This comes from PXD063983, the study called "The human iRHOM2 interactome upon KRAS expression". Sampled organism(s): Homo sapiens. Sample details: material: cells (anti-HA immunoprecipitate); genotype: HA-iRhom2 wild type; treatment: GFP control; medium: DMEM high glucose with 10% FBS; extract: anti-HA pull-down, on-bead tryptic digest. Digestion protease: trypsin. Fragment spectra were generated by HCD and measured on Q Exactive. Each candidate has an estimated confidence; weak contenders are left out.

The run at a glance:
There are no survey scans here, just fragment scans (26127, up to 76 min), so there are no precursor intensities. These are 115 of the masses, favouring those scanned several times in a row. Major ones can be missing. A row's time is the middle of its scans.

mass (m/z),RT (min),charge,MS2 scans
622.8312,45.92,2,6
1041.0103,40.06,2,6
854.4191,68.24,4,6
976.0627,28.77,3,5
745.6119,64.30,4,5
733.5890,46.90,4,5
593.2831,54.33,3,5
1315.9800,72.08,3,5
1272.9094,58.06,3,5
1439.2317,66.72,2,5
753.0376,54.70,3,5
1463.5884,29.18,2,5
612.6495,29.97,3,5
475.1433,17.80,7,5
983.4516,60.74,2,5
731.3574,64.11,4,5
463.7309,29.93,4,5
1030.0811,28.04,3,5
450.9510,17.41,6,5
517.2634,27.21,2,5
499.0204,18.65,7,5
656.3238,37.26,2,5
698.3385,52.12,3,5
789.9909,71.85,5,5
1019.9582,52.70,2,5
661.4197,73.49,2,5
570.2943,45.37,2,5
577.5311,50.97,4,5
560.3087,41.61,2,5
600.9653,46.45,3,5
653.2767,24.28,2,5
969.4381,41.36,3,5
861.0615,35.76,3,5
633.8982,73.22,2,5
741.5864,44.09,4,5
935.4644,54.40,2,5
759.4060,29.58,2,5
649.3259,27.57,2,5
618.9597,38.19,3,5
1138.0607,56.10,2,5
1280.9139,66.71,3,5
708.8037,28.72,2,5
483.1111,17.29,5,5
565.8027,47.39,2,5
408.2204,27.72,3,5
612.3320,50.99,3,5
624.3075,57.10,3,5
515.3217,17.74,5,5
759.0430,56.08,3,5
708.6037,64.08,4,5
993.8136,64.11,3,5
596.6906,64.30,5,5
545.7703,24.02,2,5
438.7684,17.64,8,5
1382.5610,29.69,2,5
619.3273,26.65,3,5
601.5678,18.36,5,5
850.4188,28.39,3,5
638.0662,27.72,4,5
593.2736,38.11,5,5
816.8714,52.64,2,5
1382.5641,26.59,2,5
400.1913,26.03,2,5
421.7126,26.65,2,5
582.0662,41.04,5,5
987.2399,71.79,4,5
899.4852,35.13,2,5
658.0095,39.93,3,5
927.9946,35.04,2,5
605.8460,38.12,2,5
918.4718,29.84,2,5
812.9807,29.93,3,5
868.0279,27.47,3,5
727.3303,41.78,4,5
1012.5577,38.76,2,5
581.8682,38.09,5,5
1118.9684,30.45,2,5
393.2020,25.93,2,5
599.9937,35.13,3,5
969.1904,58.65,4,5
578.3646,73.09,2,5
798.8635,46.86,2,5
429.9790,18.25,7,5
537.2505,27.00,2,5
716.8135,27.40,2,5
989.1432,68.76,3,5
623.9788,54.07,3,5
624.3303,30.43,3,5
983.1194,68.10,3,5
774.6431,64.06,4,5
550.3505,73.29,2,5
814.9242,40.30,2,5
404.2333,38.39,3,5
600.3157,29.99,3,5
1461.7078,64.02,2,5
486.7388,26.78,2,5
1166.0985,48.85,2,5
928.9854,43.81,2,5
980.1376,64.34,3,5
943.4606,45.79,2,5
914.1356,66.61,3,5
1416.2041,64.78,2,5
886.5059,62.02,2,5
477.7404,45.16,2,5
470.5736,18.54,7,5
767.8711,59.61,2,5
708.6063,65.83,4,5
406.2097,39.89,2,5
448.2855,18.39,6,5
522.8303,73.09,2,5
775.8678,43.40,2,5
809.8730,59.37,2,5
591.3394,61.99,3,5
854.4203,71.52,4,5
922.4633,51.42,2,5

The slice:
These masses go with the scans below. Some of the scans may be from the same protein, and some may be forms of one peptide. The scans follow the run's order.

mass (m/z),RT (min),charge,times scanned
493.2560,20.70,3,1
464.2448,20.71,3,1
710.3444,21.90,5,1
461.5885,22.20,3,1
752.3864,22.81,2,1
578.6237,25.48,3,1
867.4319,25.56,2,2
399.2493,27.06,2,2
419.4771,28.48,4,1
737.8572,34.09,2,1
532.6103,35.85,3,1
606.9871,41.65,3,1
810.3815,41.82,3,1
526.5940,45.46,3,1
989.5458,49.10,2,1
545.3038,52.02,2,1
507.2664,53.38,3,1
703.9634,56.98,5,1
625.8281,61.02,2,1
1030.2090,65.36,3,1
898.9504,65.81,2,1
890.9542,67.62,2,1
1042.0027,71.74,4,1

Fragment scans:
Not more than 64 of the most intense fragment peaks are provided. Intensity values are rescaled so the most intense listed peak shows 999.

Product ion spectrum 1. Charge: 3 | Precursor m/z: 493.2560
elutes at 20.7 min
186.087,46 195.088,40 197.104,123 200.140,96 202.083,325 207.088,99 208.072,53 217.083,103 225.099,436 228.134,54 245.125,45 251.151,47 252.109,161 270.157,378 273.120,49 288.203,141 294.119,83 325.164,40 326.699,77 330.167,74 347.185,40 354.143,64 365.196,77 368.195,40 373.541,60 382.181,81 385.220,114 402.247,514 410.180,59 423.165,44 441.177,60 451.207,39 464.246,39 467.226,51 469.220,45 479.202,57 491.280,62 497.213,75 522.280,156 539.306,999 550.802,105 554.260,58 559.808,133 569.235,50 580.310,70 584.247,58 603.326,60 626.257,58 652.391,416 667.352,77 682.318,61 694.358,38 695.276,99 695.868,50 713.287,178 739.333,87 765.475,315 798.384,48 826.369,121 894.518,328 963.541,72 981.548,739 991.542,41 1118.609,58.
Annotation: 186.087 [int. GGA], 197.104 [int. SH-28], 200.140 [int. NL-28], 202.083 [b3], 207.088 [int. SH-18], 217.083 [int. SE], 225.099 [int. SH], 228.134 [int. NL], 245.125 [a4], 251.151 [int. IH], 252.109 [int. HN], 270.157 [y4^2], 273.120 [b4], 288.203 [y2], 326.699 [y5^2], 330.167 [int. SEL], 354.143 [int. HSE], 365.196 [int. IHN], 385.220 [y3-17], 402.247 [y3], 441.177 [int. SHSE], 464.246 [y13^3], 467.226 [int. HSEL], 469.220 [a6], 479.202 [b6-18], 491.280 [y8^2], 497.213 [b6], 522.280 [y4-17], 539.306 [y4], 550.802 [y9-18^2], 559.808 [y9^2], 584.247 [b7], 603.326 [y10^2], 652.391 [y5], 667.352 [y12^2], 695.276 [b8-18], 695.868 [y13^2], 713.287 [b8], 765.475 [y6], 826.369 [b9], 894.518 [y7], 963.541 [y8-18], 981.548 [y8], 1118.609 [y9]
Assignment: SGGASHSELIHNLR
P(correct): 0.99

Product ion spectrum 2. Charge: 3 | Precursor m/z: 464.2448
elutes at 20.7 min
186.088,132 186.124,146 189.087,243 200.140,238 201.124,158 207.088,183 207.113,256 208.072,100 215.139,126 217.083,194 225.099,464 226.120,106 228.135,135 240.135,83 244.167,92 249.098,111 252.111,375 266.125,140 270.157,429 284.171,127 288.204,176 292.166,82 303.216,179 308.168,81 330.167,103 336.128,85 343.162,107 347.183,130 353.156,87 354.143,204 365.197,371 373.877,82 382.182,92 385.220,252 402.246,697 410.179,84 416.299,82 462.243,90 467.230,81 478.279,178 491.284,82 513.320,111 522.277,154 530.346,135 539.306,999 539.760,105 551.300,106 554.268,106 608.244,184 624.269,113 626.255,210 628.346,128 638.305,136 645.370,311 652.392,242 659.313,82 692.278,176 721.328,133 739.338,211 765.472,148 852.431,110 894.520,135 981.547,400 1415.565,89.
Compared with scan 1, this peptide measures about 87.03 Da lighter. Recurring here: that scan's y3, y4, y4^2, y5, y6, y7, y8 and y8^2. Shifted by that mass: that scan's b4 to 186.088 (b3 here), b6 to 410.179 (b5 here), b8 to 626.255 (b7 here), b9 to 739.338 (b8 here).
Annotation: 186.088 [b3], 189.087 [int. SE-28], 200.140 [int. NL-28], 207.088 [int. SH-18], 217.083 [int. SE], 225.099 [int. SH], 228.135 [int. NL], 252.111 [int. HN], 270.157 [y4^2], 288.204 [y2], 330.167 [int. SEL], 336.128 [int. HSE-18], 353.156 [int. GASH], 354.143 [int. HSE], 365.197 [int. IHN], 382.182 [a5], 385.220 [y3-17], 402.246 [y3], 410.179 [b5], 467.230 [int. HSEL], 478.279 [int. LIHN], 491.284 [y8^2], 522.277 [y4-17], 539.306 [y4], 551.300 [y9-17^2], 608.244 [b7-18], 626.255 [b7], 652.392 [y5], 721.328 [b8-18], 739.338 [b8], 765.472 [y6], 852.431 [b9], 894.520 [y7], 981.547 [y8]
Assignment: GGASHSELIHNLR
P(correct): 0.99

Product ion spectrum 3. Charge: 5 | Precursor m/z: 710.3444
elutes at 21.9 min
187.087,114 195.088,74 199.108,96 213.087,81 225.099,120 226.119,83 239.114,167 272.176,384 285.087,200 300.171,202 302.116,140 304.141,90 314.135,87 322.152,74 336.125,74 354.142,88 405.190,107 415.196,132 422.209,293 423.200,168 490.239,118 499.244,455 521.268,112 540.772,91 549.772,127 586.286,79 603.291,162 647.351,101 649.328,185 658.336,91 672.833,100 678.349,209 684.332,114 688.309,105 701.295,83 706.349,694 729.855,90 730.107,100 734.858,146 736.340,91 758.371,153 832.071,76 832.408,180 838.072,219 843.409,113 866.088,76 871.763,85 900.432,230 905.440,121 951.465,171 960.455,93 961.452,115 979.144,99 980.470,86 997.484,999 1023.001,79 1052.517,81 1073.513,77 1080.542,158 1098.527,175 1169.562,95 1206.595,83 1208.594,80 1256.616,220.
Annotation: 195.088 [int. GH], 199.108 [int. PT], 213.087 [int. DP], 225.099 [int. SH], 226.119 [int. PAG], 239.114 [int. HT], 272.176 [a2], 300.171 [b2], 302.116 [int. WD], 304.141 [int. PSH-18], 314.135 [int. DPT], 322.152 [int. PSH], 415.196 [b3], 422.209 [y9^2], 423.200 [int. TPSH], 490.239 [y11-18^2], 499.244 [y11^2], 521.268 [y5], 540.772 [y12-18^2], 549.772 [y12^2], 649.328 [y7], 706.349 [y8], 838.072 [y28^3], 843.409 [y9], 871.763 [y29^3], 900.432 [y10], 980.470 [y11-17], 997.484 [y11], 1098.527 [y12], 1169.562 [y13], 1256.616 [y28^2]
Assignment: IWDPTPSHTPAGAATPGRGDTPGHATPGHGGATSSAR picked at isotope +1
P(correct): 0.35

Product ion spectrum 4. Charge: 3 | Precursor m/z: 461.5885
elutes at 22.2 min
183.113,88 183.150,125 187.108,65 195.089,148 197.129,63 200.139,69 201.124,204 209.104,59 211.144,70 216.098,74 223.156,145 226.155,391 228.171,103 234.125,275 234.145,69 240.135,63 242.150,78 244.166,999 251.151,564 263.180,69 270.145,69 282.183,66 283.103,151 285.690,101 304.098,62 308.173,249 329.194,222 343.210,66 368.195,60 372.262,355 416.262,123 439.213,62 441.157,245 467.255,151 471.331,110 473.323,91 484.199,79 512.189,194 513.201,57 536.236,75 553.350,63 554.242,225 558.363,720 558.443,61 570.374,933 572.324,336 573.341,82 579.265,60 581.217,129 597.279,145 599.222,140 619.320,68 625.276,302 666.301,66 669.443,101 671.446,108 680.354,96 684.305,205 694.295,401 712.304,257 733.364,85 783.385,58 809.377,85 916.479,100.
Annotation: 183.113 [int. SI-18], 187.108 [int. SV], 195.089 [int. HG], 201.124 [int. SI], 223.156 [a2], 226.155 [y2-18], 228.171 [int. VK], 244.166 [y2], 251.151 [b2], 304.098 [int. GMD], 308.173 [b3], 372.262 [y3], 439.213 [b4], 441.157 [int. HGMD], 471.331 [y4], 536.236 [b5-18], 554.242 [b5], 558.363 [y5], 597.279 [a6], 625.276 [b6], 671.446 [y6], 694.295 [b7-18], 712.304 [b7]
Assignment: IHGMDASISVKPK
P(correct): 0.99

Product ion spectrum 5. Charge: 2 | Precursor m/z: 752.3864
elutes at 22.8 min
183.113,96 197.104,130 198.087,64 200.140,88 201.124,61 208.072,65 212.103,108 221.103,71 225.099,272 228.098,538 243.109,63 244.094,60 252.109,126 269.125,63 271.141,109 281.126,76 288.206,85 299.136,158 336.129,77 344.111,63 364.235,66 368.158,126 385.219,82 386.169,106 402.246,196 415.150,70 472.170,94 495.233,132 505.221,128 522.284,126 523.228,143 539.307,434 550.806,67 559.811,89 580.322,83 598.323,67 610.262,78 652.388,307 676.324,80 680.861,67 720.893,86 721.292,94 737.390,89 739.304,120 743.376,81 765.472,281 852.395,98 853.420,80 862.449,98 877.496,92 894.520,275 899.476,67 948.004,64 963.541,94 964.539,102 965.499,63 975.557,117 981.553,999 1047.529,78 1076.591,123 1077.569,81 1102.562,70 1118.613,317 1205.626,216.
Against scan 1, this peptide measures about 26.01 Da heavier. Recurring here: that scan's y3, y4, y5, y6, y7, y8, y9 and y9^2. Moved by the same mass: that scan's b3 to 228.098, b4 to 299.136, b6 to 523.228, b7 to 610.262, b8 to 739.304.
Annotation: 197.104 [int. SH-28], 225.099 [int. SH], 228.098 [b3], 252.109 [int. HN], 271.141 [a4], 281.126 [b4-18], 288.206 [y2], 299.136 [b4], 364.235 [int. LIH], 368.158 [b5-18], 385.219 [y3-17], 386.169 [b5], 402.246 [y3], 495.233 [a6], 505.221 [b6-18], 522.284 [y4-17], 523.228 [b6], 539.307 [y4], 550.806 [y9-18^2], 559.811 [y9^2], 610.262 [b7], 652.388 [y5], 721.292 [b8-18], 739.304 [b8], 743.376 [precursor-18^2], 765.472 [y6], 852.395 [b9], 877.496 [y7-17], 894.520 [y7], 963.541 [y8-18], 964.539 [y8-17], 981.553 [y8], 1118.613 [y9], 1205.626 [y10]
Assignment: [Delta:H(2)C(2)]-SGGASHSELIHNLR
P(correct): 0.90

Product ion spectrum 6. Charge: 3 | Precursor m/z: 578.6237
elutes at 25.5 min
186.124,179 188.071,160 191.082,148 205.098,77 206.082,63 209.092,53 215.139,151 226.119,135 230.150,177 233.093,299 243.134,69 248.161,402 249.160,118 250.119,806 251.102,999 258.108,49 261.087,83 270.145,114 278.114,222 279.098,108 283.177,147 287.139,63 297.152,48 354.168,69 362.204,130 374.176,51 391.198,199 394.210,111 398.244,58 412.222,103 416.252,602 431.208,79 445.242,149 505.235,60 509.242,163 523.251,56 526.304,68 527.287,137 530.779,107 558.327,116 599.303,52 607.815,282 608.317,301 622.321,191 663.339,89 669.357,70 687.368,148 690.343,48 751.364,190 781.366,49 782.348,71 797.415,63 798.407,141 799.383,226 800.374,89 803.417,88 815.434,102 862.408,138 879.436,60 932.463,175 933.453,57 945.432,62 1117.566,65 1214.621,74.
Annotation: 230.150 [y2-18], 248.161 [y2], 250.119 [a2], 261.087 [b2-17], 270.145 [int. PAT], 278.114 [b2], 283.177 [int. PGK], 374.176 [b3-17], 391.198 [b3], 398.244 [y4-18], 412.222 [int. EPGK], 416.252 [y4], 526.304 [y5-18], 527.287 [y5-17], 530.779 [y9^2], 599.303 [y11-17^2], 607.815 [y11^2], 608.317 [y11^2+i], 803.417 [y7], 1117.566 [y10], 1214.621 [y11]
Assignment: NYLEPGKEC[Carbamidomethyl]VQPATK
P(correct): 0.99
Probable second peptide in the scan: DYQELM[Oxidation]NTK [z=2] - 279.098 [b2], 362.204 [y3], 509.242 [y4], 622.321 [y5], 751.364 [y6]

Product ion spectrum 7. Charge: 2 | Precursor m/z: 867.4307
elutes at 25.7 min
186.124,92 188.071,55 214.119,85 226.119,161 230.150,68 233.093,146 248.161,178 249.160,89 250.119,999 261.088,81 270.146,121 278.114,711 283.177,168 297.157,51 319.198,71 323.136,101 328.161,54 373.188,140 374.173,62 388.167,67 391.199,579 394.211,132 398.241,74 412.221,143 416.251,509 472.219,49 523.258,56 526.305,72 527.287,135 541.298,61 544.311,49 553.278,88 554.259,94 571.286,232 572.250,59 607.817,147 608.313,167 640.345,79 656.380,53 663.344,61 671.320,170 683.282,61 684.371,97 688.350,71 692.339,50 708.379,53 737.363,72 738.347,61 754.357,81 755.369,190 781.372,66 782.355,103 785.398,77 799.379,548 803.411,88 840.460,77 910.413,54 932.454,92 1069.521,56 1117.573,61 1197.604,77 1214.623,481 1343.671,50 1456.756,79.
Same neutral mass as scan 6, in a different charge state and at about the same time. Recurring here: that scan's b2, b3, y2, y4, y7, y10, y11 and y11^2.
Annotation: 186.124 [int. GK], 226.119 [int. QP], 230.150 [y2-18], 248.161 [y2], 250.119 [a2], 261.088 [b2-17], 270.146 [int. PAT], 278.114 [b2], 283.177 [int. PGK], 297.157 [int. QPA], 319.198 [y3], 373.188 [b3-18], 374.173 [b3-17], 388.167 [int. C[Carbamidomethyl]VQ], 391.199 [b3], 398.241 [y4-18], 412.221 [int. EPGK], 416.251 [y4], 526.305 [y5-18], 527.287 [y5-17], 544.311 [y5], 572.250 [int. PGKEC[Carbamidomethyl]], 607.817 [y11^2], 608.313 [y11^2+i], 671.320 [int. PGKEC[Carbamidomethyl]V], 803.411 [y7], 932.454 [y8], 1117.573 [y10], 1197.604 [y11-17], 1214.623 [y11], 1343.671 [y12], 1456.756 [y13]
Assignment: NYLEPGKEC[Carbamidomethyl]VQPATK
P(correct): 0.99

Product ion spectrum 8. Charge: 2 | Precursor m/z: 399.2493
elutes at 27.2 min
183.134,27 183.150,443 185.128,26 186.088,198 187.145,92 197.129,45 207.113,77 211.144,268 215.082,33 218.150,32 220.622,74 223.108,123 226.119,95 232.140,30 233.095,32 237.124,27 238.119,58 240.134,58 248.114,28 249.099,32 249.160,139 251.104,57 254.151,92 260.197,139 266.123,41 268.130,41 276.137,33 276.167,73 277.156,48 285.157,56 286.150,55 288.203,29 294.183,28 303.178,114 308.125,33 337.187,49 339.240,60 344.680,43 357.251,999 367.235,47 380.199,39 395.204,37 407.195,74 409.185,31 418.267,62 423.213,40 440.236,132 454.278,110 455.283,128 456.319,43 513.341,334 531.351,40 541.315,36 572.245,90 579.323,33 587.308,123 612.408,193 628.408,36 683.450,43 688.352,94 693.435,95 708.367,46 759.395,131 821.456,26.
Annotation: 186.088 [b2], 254.151 [int. GVP], 260.197 [y2], 268.130 [b3-17], 285.157 [b3], 339.240 [y3-18], 357.251 [y3], 367.235 [int. GVPI], 456.319 [y4], 513.341 [y5], 612.408 [y6], 683.450 [y7]
Assignment: NAVGVPIK
P(correct): 0.99

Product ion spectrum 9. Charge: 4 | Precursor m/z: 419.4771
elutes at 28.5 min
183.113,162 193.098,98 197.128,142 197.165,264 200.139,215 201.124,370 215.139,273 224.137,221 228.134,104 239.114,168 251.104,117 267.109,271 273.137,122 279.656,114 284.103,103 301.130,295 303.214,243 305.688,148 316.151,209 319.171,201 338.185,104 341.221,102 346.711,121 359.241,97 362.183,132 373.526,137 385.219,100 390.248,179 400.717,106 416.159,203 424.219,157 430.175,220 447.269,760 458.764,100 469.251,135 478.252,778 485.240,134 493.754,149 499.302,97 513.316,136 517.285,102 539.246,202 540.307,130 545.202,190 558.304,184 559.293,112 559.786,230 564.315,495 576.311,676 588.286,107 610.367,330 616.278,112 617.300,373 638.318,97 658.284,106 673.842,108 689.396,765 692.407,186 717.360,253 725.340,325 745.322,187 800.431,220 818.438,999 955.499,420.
Annotation: 183.113 [int. IS-18], 201.124 [int. IS], 224.137 [y4^2], 239.114 [int. HE-28], 267.109 [int. HE], 273.137 [int. YH-28], 279.656 [y5-18^2], 301.130 [int. YH], 303.214 [y2], 316.151 [int. SLD], 319.171 [y8^3], 373.526 [y9^3], 390.248 [y3], 400.717 [y7-18^2], 416.159 [int. DYH], 430.175 [int. YHE], 447.269 [y4], 469.251 [y8-18^2], 478.252 [y8^2], 485.240 [b8-17^2], 493.754 [b8^2], 540.307 [b5-17], 545.202 [int. DYHE], 558.304 [y5-18], 559.293 [y5-17], 559.786 [y9^2], 576.311 [y5], 617.300 [y10^2], 673.842 [y11^2], 689.396 [y6], 717.360 [y12^2], 800.431 [y7-18], 818.438 [y7], 955.499 [y8]
Assignment: KISLDYHEIEGSKR
P(correct): 0.99

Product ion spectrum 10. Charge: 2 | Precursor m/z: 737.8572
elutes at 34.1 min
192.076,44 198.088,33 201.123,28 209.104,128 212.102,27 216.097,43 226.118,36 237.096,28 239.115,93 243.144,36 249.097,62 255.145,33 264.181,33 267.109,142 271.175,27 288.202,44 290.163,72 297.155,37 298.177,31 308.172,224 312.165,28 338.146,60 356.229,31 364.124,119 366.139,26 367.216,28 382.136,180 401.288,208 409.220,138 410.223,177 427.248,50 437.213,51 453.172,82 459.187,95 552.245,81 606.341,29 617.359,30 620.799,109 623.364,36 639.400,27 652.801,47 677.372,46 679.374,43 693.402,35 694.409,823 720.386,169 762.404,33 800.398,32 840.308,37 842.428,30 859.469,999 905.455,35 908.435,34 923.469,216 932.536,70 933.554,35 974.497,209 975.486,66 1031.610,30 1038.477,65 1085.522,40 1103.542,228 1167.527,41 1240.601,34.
Annotation: 271.175 [y2-17], 288.202 [y2], 290.163 [b3-18], 308.172 [b3], 401.288 [y3], 409.220 [a4], 437.213 [b4], 552.245 [b5], 620.799 [y10-64^2], 652.801 [y10^2], 679.374 [y5], 859.469 [y7-64], 905.455 [y7-18], 923.469 [y7], 974.497 [y8-64], 1038.477 [y8], 1103.542 [y9-64], 1167.527 [y9], 1240.601 [y10-64]
Assignment: VAHEDPM[Oxidation]YDIIR
P(correct): 0.99

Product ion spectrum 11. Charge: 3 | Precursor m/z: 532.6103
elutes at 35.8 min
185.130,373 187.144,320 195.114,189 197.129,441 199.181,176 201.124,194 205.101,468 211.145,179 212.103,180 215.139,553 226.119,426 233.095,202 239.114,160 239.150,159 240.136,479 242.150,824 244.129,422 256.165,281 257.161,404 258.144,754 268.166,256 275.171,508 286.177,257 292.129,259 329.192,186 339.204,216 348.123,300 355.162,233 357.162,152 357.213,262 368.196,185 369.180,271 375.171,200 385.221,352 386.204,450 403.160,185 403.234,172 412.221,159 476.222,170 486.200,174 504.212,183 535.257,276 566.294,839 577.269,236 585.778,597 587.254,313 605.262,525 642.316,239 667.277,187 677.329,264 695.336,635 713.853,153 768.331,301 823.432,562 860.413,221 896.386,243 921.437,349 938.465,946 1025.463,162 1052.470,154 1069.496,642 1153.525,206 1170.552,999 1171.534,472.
Annotation: 185.130 [int. LA], 187.144 [int. IT-28], 197.129 [int. IT-18], 205.101 [int. TM-28], 215.139 [int. IT], 233.095 [int. TM], 242.150 [b3], 244.129 [int. DK], 256.165 [int. LAA], 257.161 [y2-18], 258.144 [y2-17], 268.166 [int. AIT-18], 275.171 [y2], 286.177 [int. AIT], 292.129 [int. YQ], 348.123 [int. TMD], 357.213 [int. AAIT], 375.171 [int. MDK], 385.221 [y3-18], 386.204 [y3-17], 403.234 [y3], 412.221 [y6^2], 476.222 [int. TMDK], 504.212 [int. MDKE], 535.257 [y8^2], 566.294 [y4], 577.269 [y9-17^2], 585.778 [y9^2], 642.316 [y10^2], 677.329 [y5-18], 695.336 [y5], 823.432 [y6], 921.437 [y7-17], 938.465 [y7], 1052.470 [y8-17], 1069.496 [y8], 1153.525 [y9-17], 1170.552 [y9]
Assignment: GLAAITMDKEYQQK
P(correct): 0.99

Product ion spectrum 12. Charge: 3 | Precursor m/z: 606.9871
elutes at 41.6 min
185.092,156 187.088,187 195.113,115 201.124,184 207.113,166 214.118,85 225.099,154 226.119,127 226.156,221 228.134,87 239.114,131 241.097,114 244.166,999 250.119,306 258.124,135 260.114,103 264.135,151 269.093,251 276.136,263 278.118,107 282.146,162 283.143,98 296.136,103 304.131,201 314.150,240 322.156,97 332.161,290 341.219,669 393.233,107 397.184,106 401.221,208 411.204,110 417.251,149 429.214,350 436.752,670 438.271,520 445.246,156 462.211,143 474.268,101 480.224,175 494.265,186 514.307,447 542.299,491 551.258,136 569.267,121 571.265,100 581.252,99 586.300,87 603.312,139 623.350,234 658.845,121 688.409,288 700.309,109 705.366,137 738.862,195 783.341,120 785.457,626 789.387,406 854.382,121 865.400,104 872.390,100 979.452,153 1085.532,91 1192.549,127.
Annotation: 417.251 [y3], 436.752 [y7^2], 474.268 [y4], 494.265 [y8^2], 586.300 [b5-18], 603.312 [y5], 658.845 [y11^2], 738.862 [y12^2], 789.387 [y13^2], 1085.532 [y9-17]
Assignment: LKTC[Carbamidomethyl]TLDDLREGIER
P(correct): 0.99

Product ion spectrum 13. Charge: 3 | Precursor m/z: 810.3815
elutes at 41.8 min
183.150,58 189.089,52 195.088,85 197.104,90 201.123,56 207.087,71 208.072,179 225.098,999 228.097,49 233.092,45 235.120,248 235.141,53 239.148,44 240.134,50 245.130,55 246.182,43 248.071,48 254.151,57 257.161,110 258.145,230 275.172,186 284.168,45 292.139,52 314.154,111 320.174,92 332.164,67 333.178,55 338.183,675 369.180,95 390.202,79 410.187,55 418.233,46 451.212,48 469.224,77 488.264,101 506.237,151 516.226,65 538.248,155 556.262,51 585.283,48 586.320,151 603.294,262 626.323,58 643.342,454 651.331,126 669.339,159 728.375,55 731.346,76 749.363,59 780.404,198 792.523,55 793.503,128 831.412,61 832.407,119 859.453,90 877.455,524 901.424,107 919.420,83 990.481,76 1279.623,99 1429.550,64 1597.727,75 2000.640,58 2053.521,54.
Annotation: 195.088 [int. HG], 197.104 [a2], 201.123 [int. SL], 207.087 [b2-18], 225.098 [b2], 235.120 [int. PH], 245.130 [int. LM], 248.071 [int. C[Carbamidomethyl]S], 254.151 [int. GPV], 257.161 [y2-18], 258.145 [y2-17], 275.172 [y2], 292.139 [int. PHG], 314.154 [int. LMS-18], 320.174 [b3-18], 332.164 [int. LMS], 338.183 [b3], 369.180 [int. GPVD], 390.202 [y3], 451.212 [b4-18], 469.224 [b4], 488.264 [int. PHGPV], 538.248 [b5-18], 556.262 [b5], 586.320 [y5], 603.294 [int. PHGPVD], 626.323 [y6-17], 643.342 [y6], 651.331 [b6-18], 669.339 [b6], 780.404 [y7], 832.407 [b7], 859.453 [y8-18], 877.455 [y8], 901.424 [b8-18], 990.481 [b9], 1279.623 [y12], 1597.727 [y15]
Assignment: SHLMSLYSAC[Carbamidomethyl]SSEVPHGPVDQK
P(correct): 0.99

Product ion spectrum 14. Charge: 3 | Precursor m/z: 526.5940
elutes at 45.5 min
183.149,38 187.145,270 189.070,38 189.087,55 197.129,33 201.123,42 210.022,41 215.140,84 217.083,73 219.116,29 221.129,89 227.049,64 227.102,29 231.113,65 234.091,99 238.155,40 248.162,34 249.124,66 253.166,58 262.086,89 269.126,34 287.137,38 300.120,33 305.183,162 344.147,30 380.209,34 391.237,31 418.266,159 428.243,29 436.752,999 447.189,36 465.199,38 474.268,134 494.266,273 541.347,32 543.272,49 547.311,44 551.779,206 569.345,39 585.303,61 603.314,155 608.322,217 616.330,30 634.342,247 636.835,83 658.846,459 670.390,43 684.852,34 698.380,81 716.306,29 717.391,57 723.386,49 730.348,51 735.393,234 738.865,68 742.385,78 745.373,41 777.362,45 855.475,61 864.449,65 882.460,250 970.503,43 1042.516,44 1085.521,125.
Relative to scan 12, this peptide measures about 241.18 Da lighter. Shared peaks include that scan's y4, y5, y7^2, y8^2, y11^2 and y12^2.
Annotation: 187.145 [int. TL-28], 197.129 [int. TL-18], 215.140 [int. TL], 234.091 [a2], 262.086 [b2], 287.137 [y2-17], 344.147 [int. LDD], 380.209 [y6^2], 428.243 [y7-17^2], 436.752 [y7^2], 474.268 [y4], 494.266 [y8^2], 543.272 [y9-17^2], 551.779 [y9^2], 585.303 [y5-18], 603.314 [y5], 608.322 [y10^2], 658.846 [y11^2], 730.348 [y12-17^2], 738.865 [y12^2], 742.385 [y6-17], 855.475 [y7-17], 970.503 [y8-17], 1085.521 [y9-17]
Assignment: TC[Carbamidomethyl]TLDDLREGIER
P(correct): 0.99

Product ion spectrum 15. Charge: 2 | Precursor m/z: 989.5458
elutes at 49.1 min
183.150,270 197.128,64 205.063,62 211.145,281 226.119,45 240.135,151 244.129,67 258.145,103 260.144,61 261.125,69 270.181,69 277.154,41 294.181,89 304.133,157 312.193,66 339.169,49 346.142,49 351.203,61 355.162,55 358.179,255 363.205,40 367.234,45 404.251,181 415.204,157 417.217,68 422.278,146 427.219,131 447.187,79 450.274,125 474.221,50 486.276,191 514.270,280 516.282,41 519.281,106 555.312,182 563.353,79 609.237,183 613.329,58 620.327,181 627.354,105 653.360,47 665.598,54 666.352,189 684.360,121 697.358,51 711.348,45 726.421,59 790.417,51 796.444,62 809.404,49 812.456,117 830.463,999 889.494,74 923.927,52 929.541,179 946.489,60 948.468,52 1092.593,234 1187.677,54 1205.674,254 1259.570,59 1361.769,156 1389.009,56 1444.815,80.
Annotation: 258.145 [y2-18], 260.144 [b2], 270.181 [int. GVI], 294.181 [int. PLT-18], 304.133 [int. M[Oxidation]GV], 312.193 [int. PLT], 358.179 [int. PLM[Oxidation]], 404.251 [y3], 415.204 [int. PLM[Oxidation]G], 417.217 [int. LM[Oxidation]GV], 427.219 [int. PLTD], 474.221 [int. TDKE], 486.276 [int. KPLM[Oxidation]], 514.270 [int. PLM[Oxidation]GV], 516.282 [b9-18^2], 519.281 [y4], 555.312 [int. PLTDK], 620.327 [y5], 627.354 [int. PLM[Oxidation]GVI], 684.360 [int. PLTDKE], 812.456 [y7-18], 830.463 [y7], 929.541 [y8], 1092.593 [y9], 1187.677 [y10-18], 1205.674 [y10], 1361.769 [y12], 1444.815 [y13-64]
Assignment: MKPLM[Oxidation]GVIYVPLTDKEK
P(correct): 0.55
Competing matches: M[Oxidation]KPLMGVIYVPLTDKEK - 0.45

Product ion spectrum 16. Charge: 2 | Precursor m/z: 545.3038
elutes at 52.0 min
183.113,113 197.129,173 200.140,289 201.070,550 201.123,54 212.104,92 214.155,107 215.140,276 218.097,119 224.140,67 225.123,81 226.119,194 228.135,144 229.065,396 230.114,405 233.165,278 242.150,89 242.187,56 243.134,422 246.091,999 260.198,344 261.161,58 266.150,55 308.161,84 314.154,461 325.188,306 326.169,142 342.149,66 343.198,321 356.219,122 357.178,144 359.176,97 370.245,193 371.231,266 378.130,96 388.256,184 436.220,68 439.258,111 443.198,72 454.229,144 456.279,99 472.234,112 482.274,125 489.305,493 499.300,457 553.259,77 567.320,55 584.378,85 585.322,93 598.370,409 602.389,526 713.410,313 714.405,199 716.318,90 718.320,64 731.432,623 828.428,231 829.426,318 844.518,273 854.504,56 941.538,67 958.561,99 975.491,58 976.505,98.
Annotation: 218.097 [a2], 229.065 [b2-17], 242.187 [y2-18], 246.091 [b2], 260.198 [y2], 325.188 [int. LTQ-18], 342.149 [b3-17], 343.198 [int. LTQ], 356.219 [int. IEL], 357.178 [int. NIE], 359.176 [b3], 370.245 [y3-18], 371.231 [y3-17], 388.256 [y3], 489.305 [y4], 584.378 [y5-18], 602.389 [y5], 714.405 [y6-17], 731.432 [y6], 844.518 [y7], 941.538 [y8-17], 958.561 [y8]
Assignment: MNIELTQLK
P(correct): 0.99

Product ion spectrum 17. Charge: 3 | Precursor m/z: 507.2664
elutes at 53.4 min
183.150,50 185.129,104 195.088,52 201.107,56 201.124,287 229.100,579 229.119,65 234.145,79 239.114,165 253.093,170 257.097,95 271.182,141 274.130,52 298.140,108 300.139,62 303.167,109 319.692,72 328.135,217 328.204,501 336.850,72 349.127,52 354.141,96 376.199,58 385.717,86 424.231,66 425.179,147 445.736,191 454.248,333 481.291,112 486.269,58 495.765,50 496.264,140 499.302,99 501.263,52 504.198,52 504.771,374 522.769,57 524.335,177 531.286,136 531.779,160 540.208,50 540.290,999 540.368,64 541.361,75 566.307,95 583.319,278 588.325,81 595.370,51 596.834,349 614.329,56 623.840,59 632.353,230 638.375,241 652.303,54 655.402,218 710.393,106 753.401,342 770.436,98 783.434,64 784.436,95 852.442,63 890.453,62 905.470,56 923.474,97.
Annotation: none made
Assignment: no peptide assigned

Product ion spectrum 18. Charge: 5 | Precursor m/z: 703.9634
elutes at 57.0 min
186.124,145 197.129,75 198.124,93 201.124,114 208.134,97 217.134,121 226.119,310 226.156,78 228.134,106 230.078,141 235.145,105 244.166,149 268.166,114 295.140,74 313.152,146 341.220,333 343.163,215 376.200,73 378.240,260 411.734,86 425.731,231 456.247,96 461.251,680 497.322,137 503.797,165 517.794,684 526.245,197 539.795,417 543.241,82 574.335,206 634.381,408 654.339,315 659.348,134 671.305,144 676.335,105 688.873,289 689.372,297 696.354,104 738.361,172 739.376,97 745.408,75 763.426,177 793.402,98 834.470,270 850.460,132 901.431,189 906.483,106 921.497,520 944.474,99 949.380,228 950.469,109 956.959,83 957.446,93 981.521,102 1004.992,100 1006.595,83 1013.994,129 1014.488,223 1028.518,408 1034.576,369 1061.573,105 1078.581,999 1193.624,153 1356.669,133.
Annotation: 197.129 [int. PV], 198.124 [int. PQ-28], 226.119 [int. PQ], 226.156 [b2], 228.134 [int. LN], 230.078 [int. ND], 244.166 [y2], 268.166 [int. APV], 295.140 [int. PQS-18], 313.152 [int. PQS], 341.220 [y3], 343.163 [int. LND], 376.200 [b7^2], 425.731 [b8^2], 456.247 [int. LLND], 461.251 [b9^2], 497.322 [y4], 517.794 [b10^2], 526.245 [int. PGYHA], 539.795 [y9^2], 543.241 [int. PQSTE], 574.335 [b11^2], 634.381 [y5], 654.339 [b6], 671.305 [int. PQSTEQ], 676.335 [y17^3], 688.873 [b13^2], 689.372 [b13^2+i], 745.408 [b14^2], 763.426 [y6], 834.470 [y7], 850.460 [b8], 901.431 [y15^2], 921.497 [b9], 956.959 [y16-17^2], 981.521 [y8], 1004.992 [y17-18^2], 1013.994 [y17^2], 1014.488 [y17^2+i], 1034.576 [b10], 1078.581 [y9], 1193.624 [y10], 1356.669 [y11]
Assignment: KPGYHAPVALLNDIPQSTEQYDPFAEHRPPK
P(correct): 0.99

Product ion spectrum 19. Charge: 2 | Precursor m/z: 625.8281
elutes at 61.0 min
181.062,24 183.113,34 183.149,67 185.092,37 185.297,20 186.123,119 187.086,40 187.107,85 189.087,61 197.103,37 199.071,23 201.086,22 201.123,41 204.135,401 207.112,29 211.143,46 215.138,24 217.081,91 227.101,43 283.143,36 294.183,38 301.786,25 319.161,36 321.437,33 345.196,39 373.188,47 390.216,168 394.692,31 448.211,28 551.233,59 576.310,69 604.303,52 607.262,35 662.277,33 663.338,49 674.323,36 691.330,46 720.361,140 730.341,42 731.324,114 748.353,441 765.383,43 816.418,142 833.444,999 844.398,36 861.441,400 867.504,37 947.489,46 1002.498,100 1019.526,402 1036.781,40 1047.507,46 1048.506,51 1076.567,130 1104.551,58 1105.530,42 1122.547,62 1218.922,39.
Annotation: 186.123 [y2-18], 187.107 [y2-17], 197.103 [b2-17], 204.135 [y2], 373.188 [y3-17], 390.216 [y3], 576.310 [a5], 604.303 [b5], 663.338 [a6], 691.330 [b6], 720.361 [a7], 730.341 [b7-18], 731.324 [b7-17], 748.353 [b7], 833.444 [a8], 844.398 [b8-17], 861.441 [b8], 1019.526 [y9-18], 1047.507 [b9], 1048.506 [b9+i], 1104.551 [b10]
Assignment: RGGWFSGLWGK
P(correct): 0.99

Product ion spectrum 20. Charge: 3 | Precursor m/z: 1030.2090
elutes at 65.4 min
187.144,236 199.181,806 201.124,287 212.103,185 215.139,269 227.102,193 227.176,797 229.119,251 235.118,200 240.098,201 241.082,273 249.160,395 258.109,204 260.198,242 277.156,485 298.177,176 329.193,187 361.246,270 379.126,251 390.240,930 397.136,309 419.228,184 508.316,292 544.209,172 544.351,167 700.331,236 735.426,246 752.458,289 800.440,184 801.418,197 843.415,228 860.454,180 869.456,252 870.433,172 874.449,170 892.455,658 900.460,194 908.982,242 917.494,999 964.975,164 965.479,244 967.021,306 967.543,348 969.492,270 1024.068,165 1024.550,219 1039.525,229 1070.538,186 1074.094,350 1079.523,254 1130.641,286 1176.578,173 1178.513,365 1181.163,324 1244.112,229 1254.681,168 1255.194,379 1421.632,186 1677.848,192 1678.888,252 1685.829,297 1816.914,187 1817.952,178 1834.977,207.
Annotation: 240.098 [b2-18], 241.082 [b2-17], 258.109 [b2], 329.193 [y3], 735.426 [y7-17], 752.458 [y7], 800.440 [y15^2], 860.454 [y16-17^2], 908.982 [y17-17^2], 917.494 [y17^2], 967.021 [y18^2], 1074.094 [y20^2], 1130.641 [y21^2], 1181.163 [y22^2], 1254.681 [y23^2]
Assignment: QESSFFTLTIVPHGYTEVANIPVARPGR picked at isotope +2
P(correct): 0.90

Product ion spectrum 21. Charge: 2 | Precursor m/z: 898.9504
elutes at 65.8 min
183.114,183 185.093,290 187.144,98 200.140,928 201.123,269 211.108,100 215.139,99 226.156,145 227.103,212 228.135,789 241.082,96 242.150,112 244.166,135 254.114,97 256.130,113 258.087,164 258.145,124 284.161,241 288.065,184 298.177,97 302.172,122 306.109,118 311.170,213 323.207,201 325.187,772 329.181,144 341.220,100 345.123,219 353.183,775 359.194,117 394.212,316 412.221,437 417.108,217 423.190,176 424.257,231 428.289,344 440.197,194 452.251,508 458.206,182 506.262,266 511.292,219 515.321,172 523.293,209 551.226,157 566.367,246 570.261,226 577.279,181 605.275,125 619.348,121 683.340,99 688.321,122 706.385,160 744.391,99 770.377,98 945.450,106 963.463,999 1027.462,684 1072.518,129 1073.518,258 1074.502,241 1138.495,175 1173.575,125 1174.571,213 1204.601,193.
Annotation: 200.140 [a2], 211.108 [b2-17], 228.135 [b2], 258.145 [y2-18], 284.161 [int. TTV-18], 302.172 [int. TTV], 311.170 [b3-18], 329.181 [b3], 341.220 [int. VLQ], 345.123 [int. PC[Carbamidomethyl]S], 359.194 [y3-64], 412.221 [b4-18], 423.190 [y3], 458.206 [int. PC[Carbamidomethyl]SL], 506.262 [y4-64], 511.292 [b5-18], 570.261 [y4], 605.275 [int. PC[Carbamidomethyl]SLF], 619.348 [y5-64], 683.340 [y5], 770.377 [y6], 963.463 [y8-64], 1027.462 [y8], 1138.495 [y9-17], 1204.601 [y10-64]
Assignment: NITTVLQPC[Carbamidomethyl]SLFM[Oxidation]EK
P(correct): 0.99

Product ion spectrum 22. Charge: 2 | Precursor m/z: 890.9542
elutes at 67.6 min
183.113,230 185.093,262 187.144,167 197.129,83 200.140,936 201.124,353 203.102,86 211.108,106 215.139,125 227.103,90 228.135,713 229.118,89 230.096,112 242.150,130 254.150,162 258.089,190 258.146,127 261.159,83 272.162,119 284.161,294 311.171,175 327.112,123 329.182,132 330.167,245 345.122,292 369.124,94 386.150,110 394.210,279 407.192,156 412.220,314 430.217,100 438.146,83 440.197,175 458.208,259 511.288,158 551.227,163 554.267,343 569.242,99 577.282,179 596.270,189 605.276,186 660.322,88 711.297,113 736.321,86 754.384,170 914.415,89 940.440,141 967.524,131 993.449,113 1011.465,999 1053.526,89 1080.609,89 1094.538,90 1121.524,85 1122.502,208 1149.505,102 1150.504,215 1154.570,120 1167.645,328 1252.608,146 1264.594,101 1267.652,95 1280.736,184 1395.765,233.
Relative to scan 21, this peptide measures about 15.99 Da lighter. Shared peaks include that scan's b2 and b3. Shifted by that mass: that scan's y3 to 407.192, y4 to 554.267, y6 to 754.384, y8 to 1011.465.
Annotation: 183.113 [int. TV-18], 185.093 [int. TT-18], 187.144 [int. IT-28], 197.129 [int. IT-18], 200.140 [a2], 201.124 [int. TV], 203.102 [int. TT], 211.108 [b2-17], 215.139 [int. IT], 228.135 [b2], 230.096 [int. PC[Carbamidomethyl]-28], 242.150 [int. LQ], 258.089 [int. PC[Carbamidomethyl]], 258.146 [y2-18], 261.159 [int. LF], 311.171 [b3-18], 327.112 [int. PC[Carbamidomethyl]S-18], 329.182 [b3], 345.122 [int. PC[Carbamidomethyl]S], 386.150 [int. QPC[Carbamidomethyl]], 407.192 [y3], 412.220 [b4-18], 458.208 [int. PC[Carbamidomethyl]SL], 511.288 [b5-18], 554.267 [y4], 605.276 [int. PC[Carbamidomethyl]SLF], 736.321 [int. PC[Carbamidomethyl]SLFM], 754.384 [y6], 914.415 [y7], 993.449 [y8-18], 1011.465 [y8], 1121.524 [y9-18], 1122.502 [y9-17], 1252.608 [y10]
Assignment: NITTVLQPC[Carbamidomethyl]SLFMEK
P(correct): 0.99

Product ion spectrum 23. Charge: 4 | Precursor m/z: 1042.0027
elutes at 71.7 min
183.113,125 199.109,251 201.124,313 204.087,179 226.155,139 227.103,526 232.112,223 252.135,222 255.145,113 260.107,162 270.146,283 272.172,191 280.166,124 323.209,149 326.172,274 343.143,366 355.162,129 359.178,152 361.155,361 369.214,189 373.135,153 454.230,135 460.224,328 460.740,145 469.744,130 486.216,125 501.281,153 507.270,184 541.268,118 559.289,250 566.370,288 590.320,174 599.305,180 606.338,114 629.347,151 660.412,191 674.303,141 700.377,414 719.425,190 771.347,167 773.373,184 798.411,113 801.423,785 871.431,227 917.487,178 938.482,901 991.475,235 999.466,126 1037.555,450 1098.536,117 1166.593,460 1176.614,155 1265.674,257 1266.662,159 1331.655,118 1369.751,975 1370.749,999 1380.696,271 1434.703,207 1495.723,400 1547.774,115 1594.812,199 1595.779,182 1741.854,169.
Annotation: none made
Assignment: no confident match

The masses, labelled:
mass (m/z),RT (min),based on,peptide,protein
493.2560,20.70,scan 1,SGGASHSELIHNLR,PCMT1
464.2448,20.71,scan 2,GGASHSELIHNLR,PCMT1
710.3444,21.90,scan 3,IWDPTPSHTPAGAATPGRGDTPGHATPGHGGATSSAR picked at isotope +1 (only a guess),"SF3B1, if the peptide is right"
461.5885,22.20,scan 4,IHGMDASISVKPK,VPS13C
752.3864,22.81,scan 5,[Delta:H(2)C(2)]-SGGASHSELIHNLR,PCMT1
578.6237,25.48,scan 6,NYLEPGKEC[Carbamidomethyl]VQPATK,ATP2A2
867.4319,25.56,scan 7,NYLEPGKEC[Carbamidomethyl]VQPATK,ATP2A2
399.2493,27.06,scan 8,NAVGVPIK,VPS13C
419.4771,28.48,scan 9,KISLDYHEIEGSKR,VPS13C
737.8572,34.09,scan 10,VAHEDPM[Oxidation]YDIIR,RP9
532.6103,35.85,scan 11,GLAAITMDKEYQQK,VPS13C
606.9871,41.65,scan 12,LKTC[Carbamidomethyl]TLDDLREGIER,VPS13C
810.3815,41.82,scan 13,SHLMSLYSAC[Carbamidomethyl]SSEVPHGPVDQK,BAG2
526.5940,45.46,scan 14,TC[Carbamidomethyl]TLDDLREGIER,VPS13C
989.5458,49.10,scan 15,MKPLM[Oxidation]GVIYVPLTDKEK (site uncertain),PCMT1
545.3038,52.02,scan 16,MNIELTQLK,VPS13C
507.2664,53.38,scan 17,not assigned,-
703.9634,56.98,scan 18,KPGYHAPVALLNDIPQSTEQYDPFAEHRPPK,SF3B1
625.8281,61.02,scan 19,RGGWFSGLWGK,VPS13C
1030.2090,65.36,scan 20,QESSFFTLTIVPHGYTEVANIPVARPGR picked at isotope +2,VPS13C
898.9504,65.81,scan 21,NITTVLQPC[Carbamidomethyl]SLFM[Oxidation]EK,VPS13C
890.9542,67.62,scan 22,NITTVLQPC[Carbamidomethyl]SLFMEK,VPS13C
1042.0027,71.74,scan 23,not assigned,-

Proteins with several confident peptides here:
- Scans 1, 2, 5 and 15: 3 peptides of Protein-L-isoaspartate(D-aspartate) O-methyltransferase (PCMT1, P22061). These scans cover residues 5-18 and 205-221 of its 227 residues.
- Scans 4, 8, 9, 11, 12, 14, 16, 19, 20, 21 and 22: 10 peptides of Intermembrane lipid transfer protein VPS13C (VPS13C, Q709C8). These scans cover residues 470-480, 961-974, 1624-1636, 1807-1815, 1995-2009, 2169-2183, 2428-2435, 2483-2510 and 3488-3501 of its 3753 residues.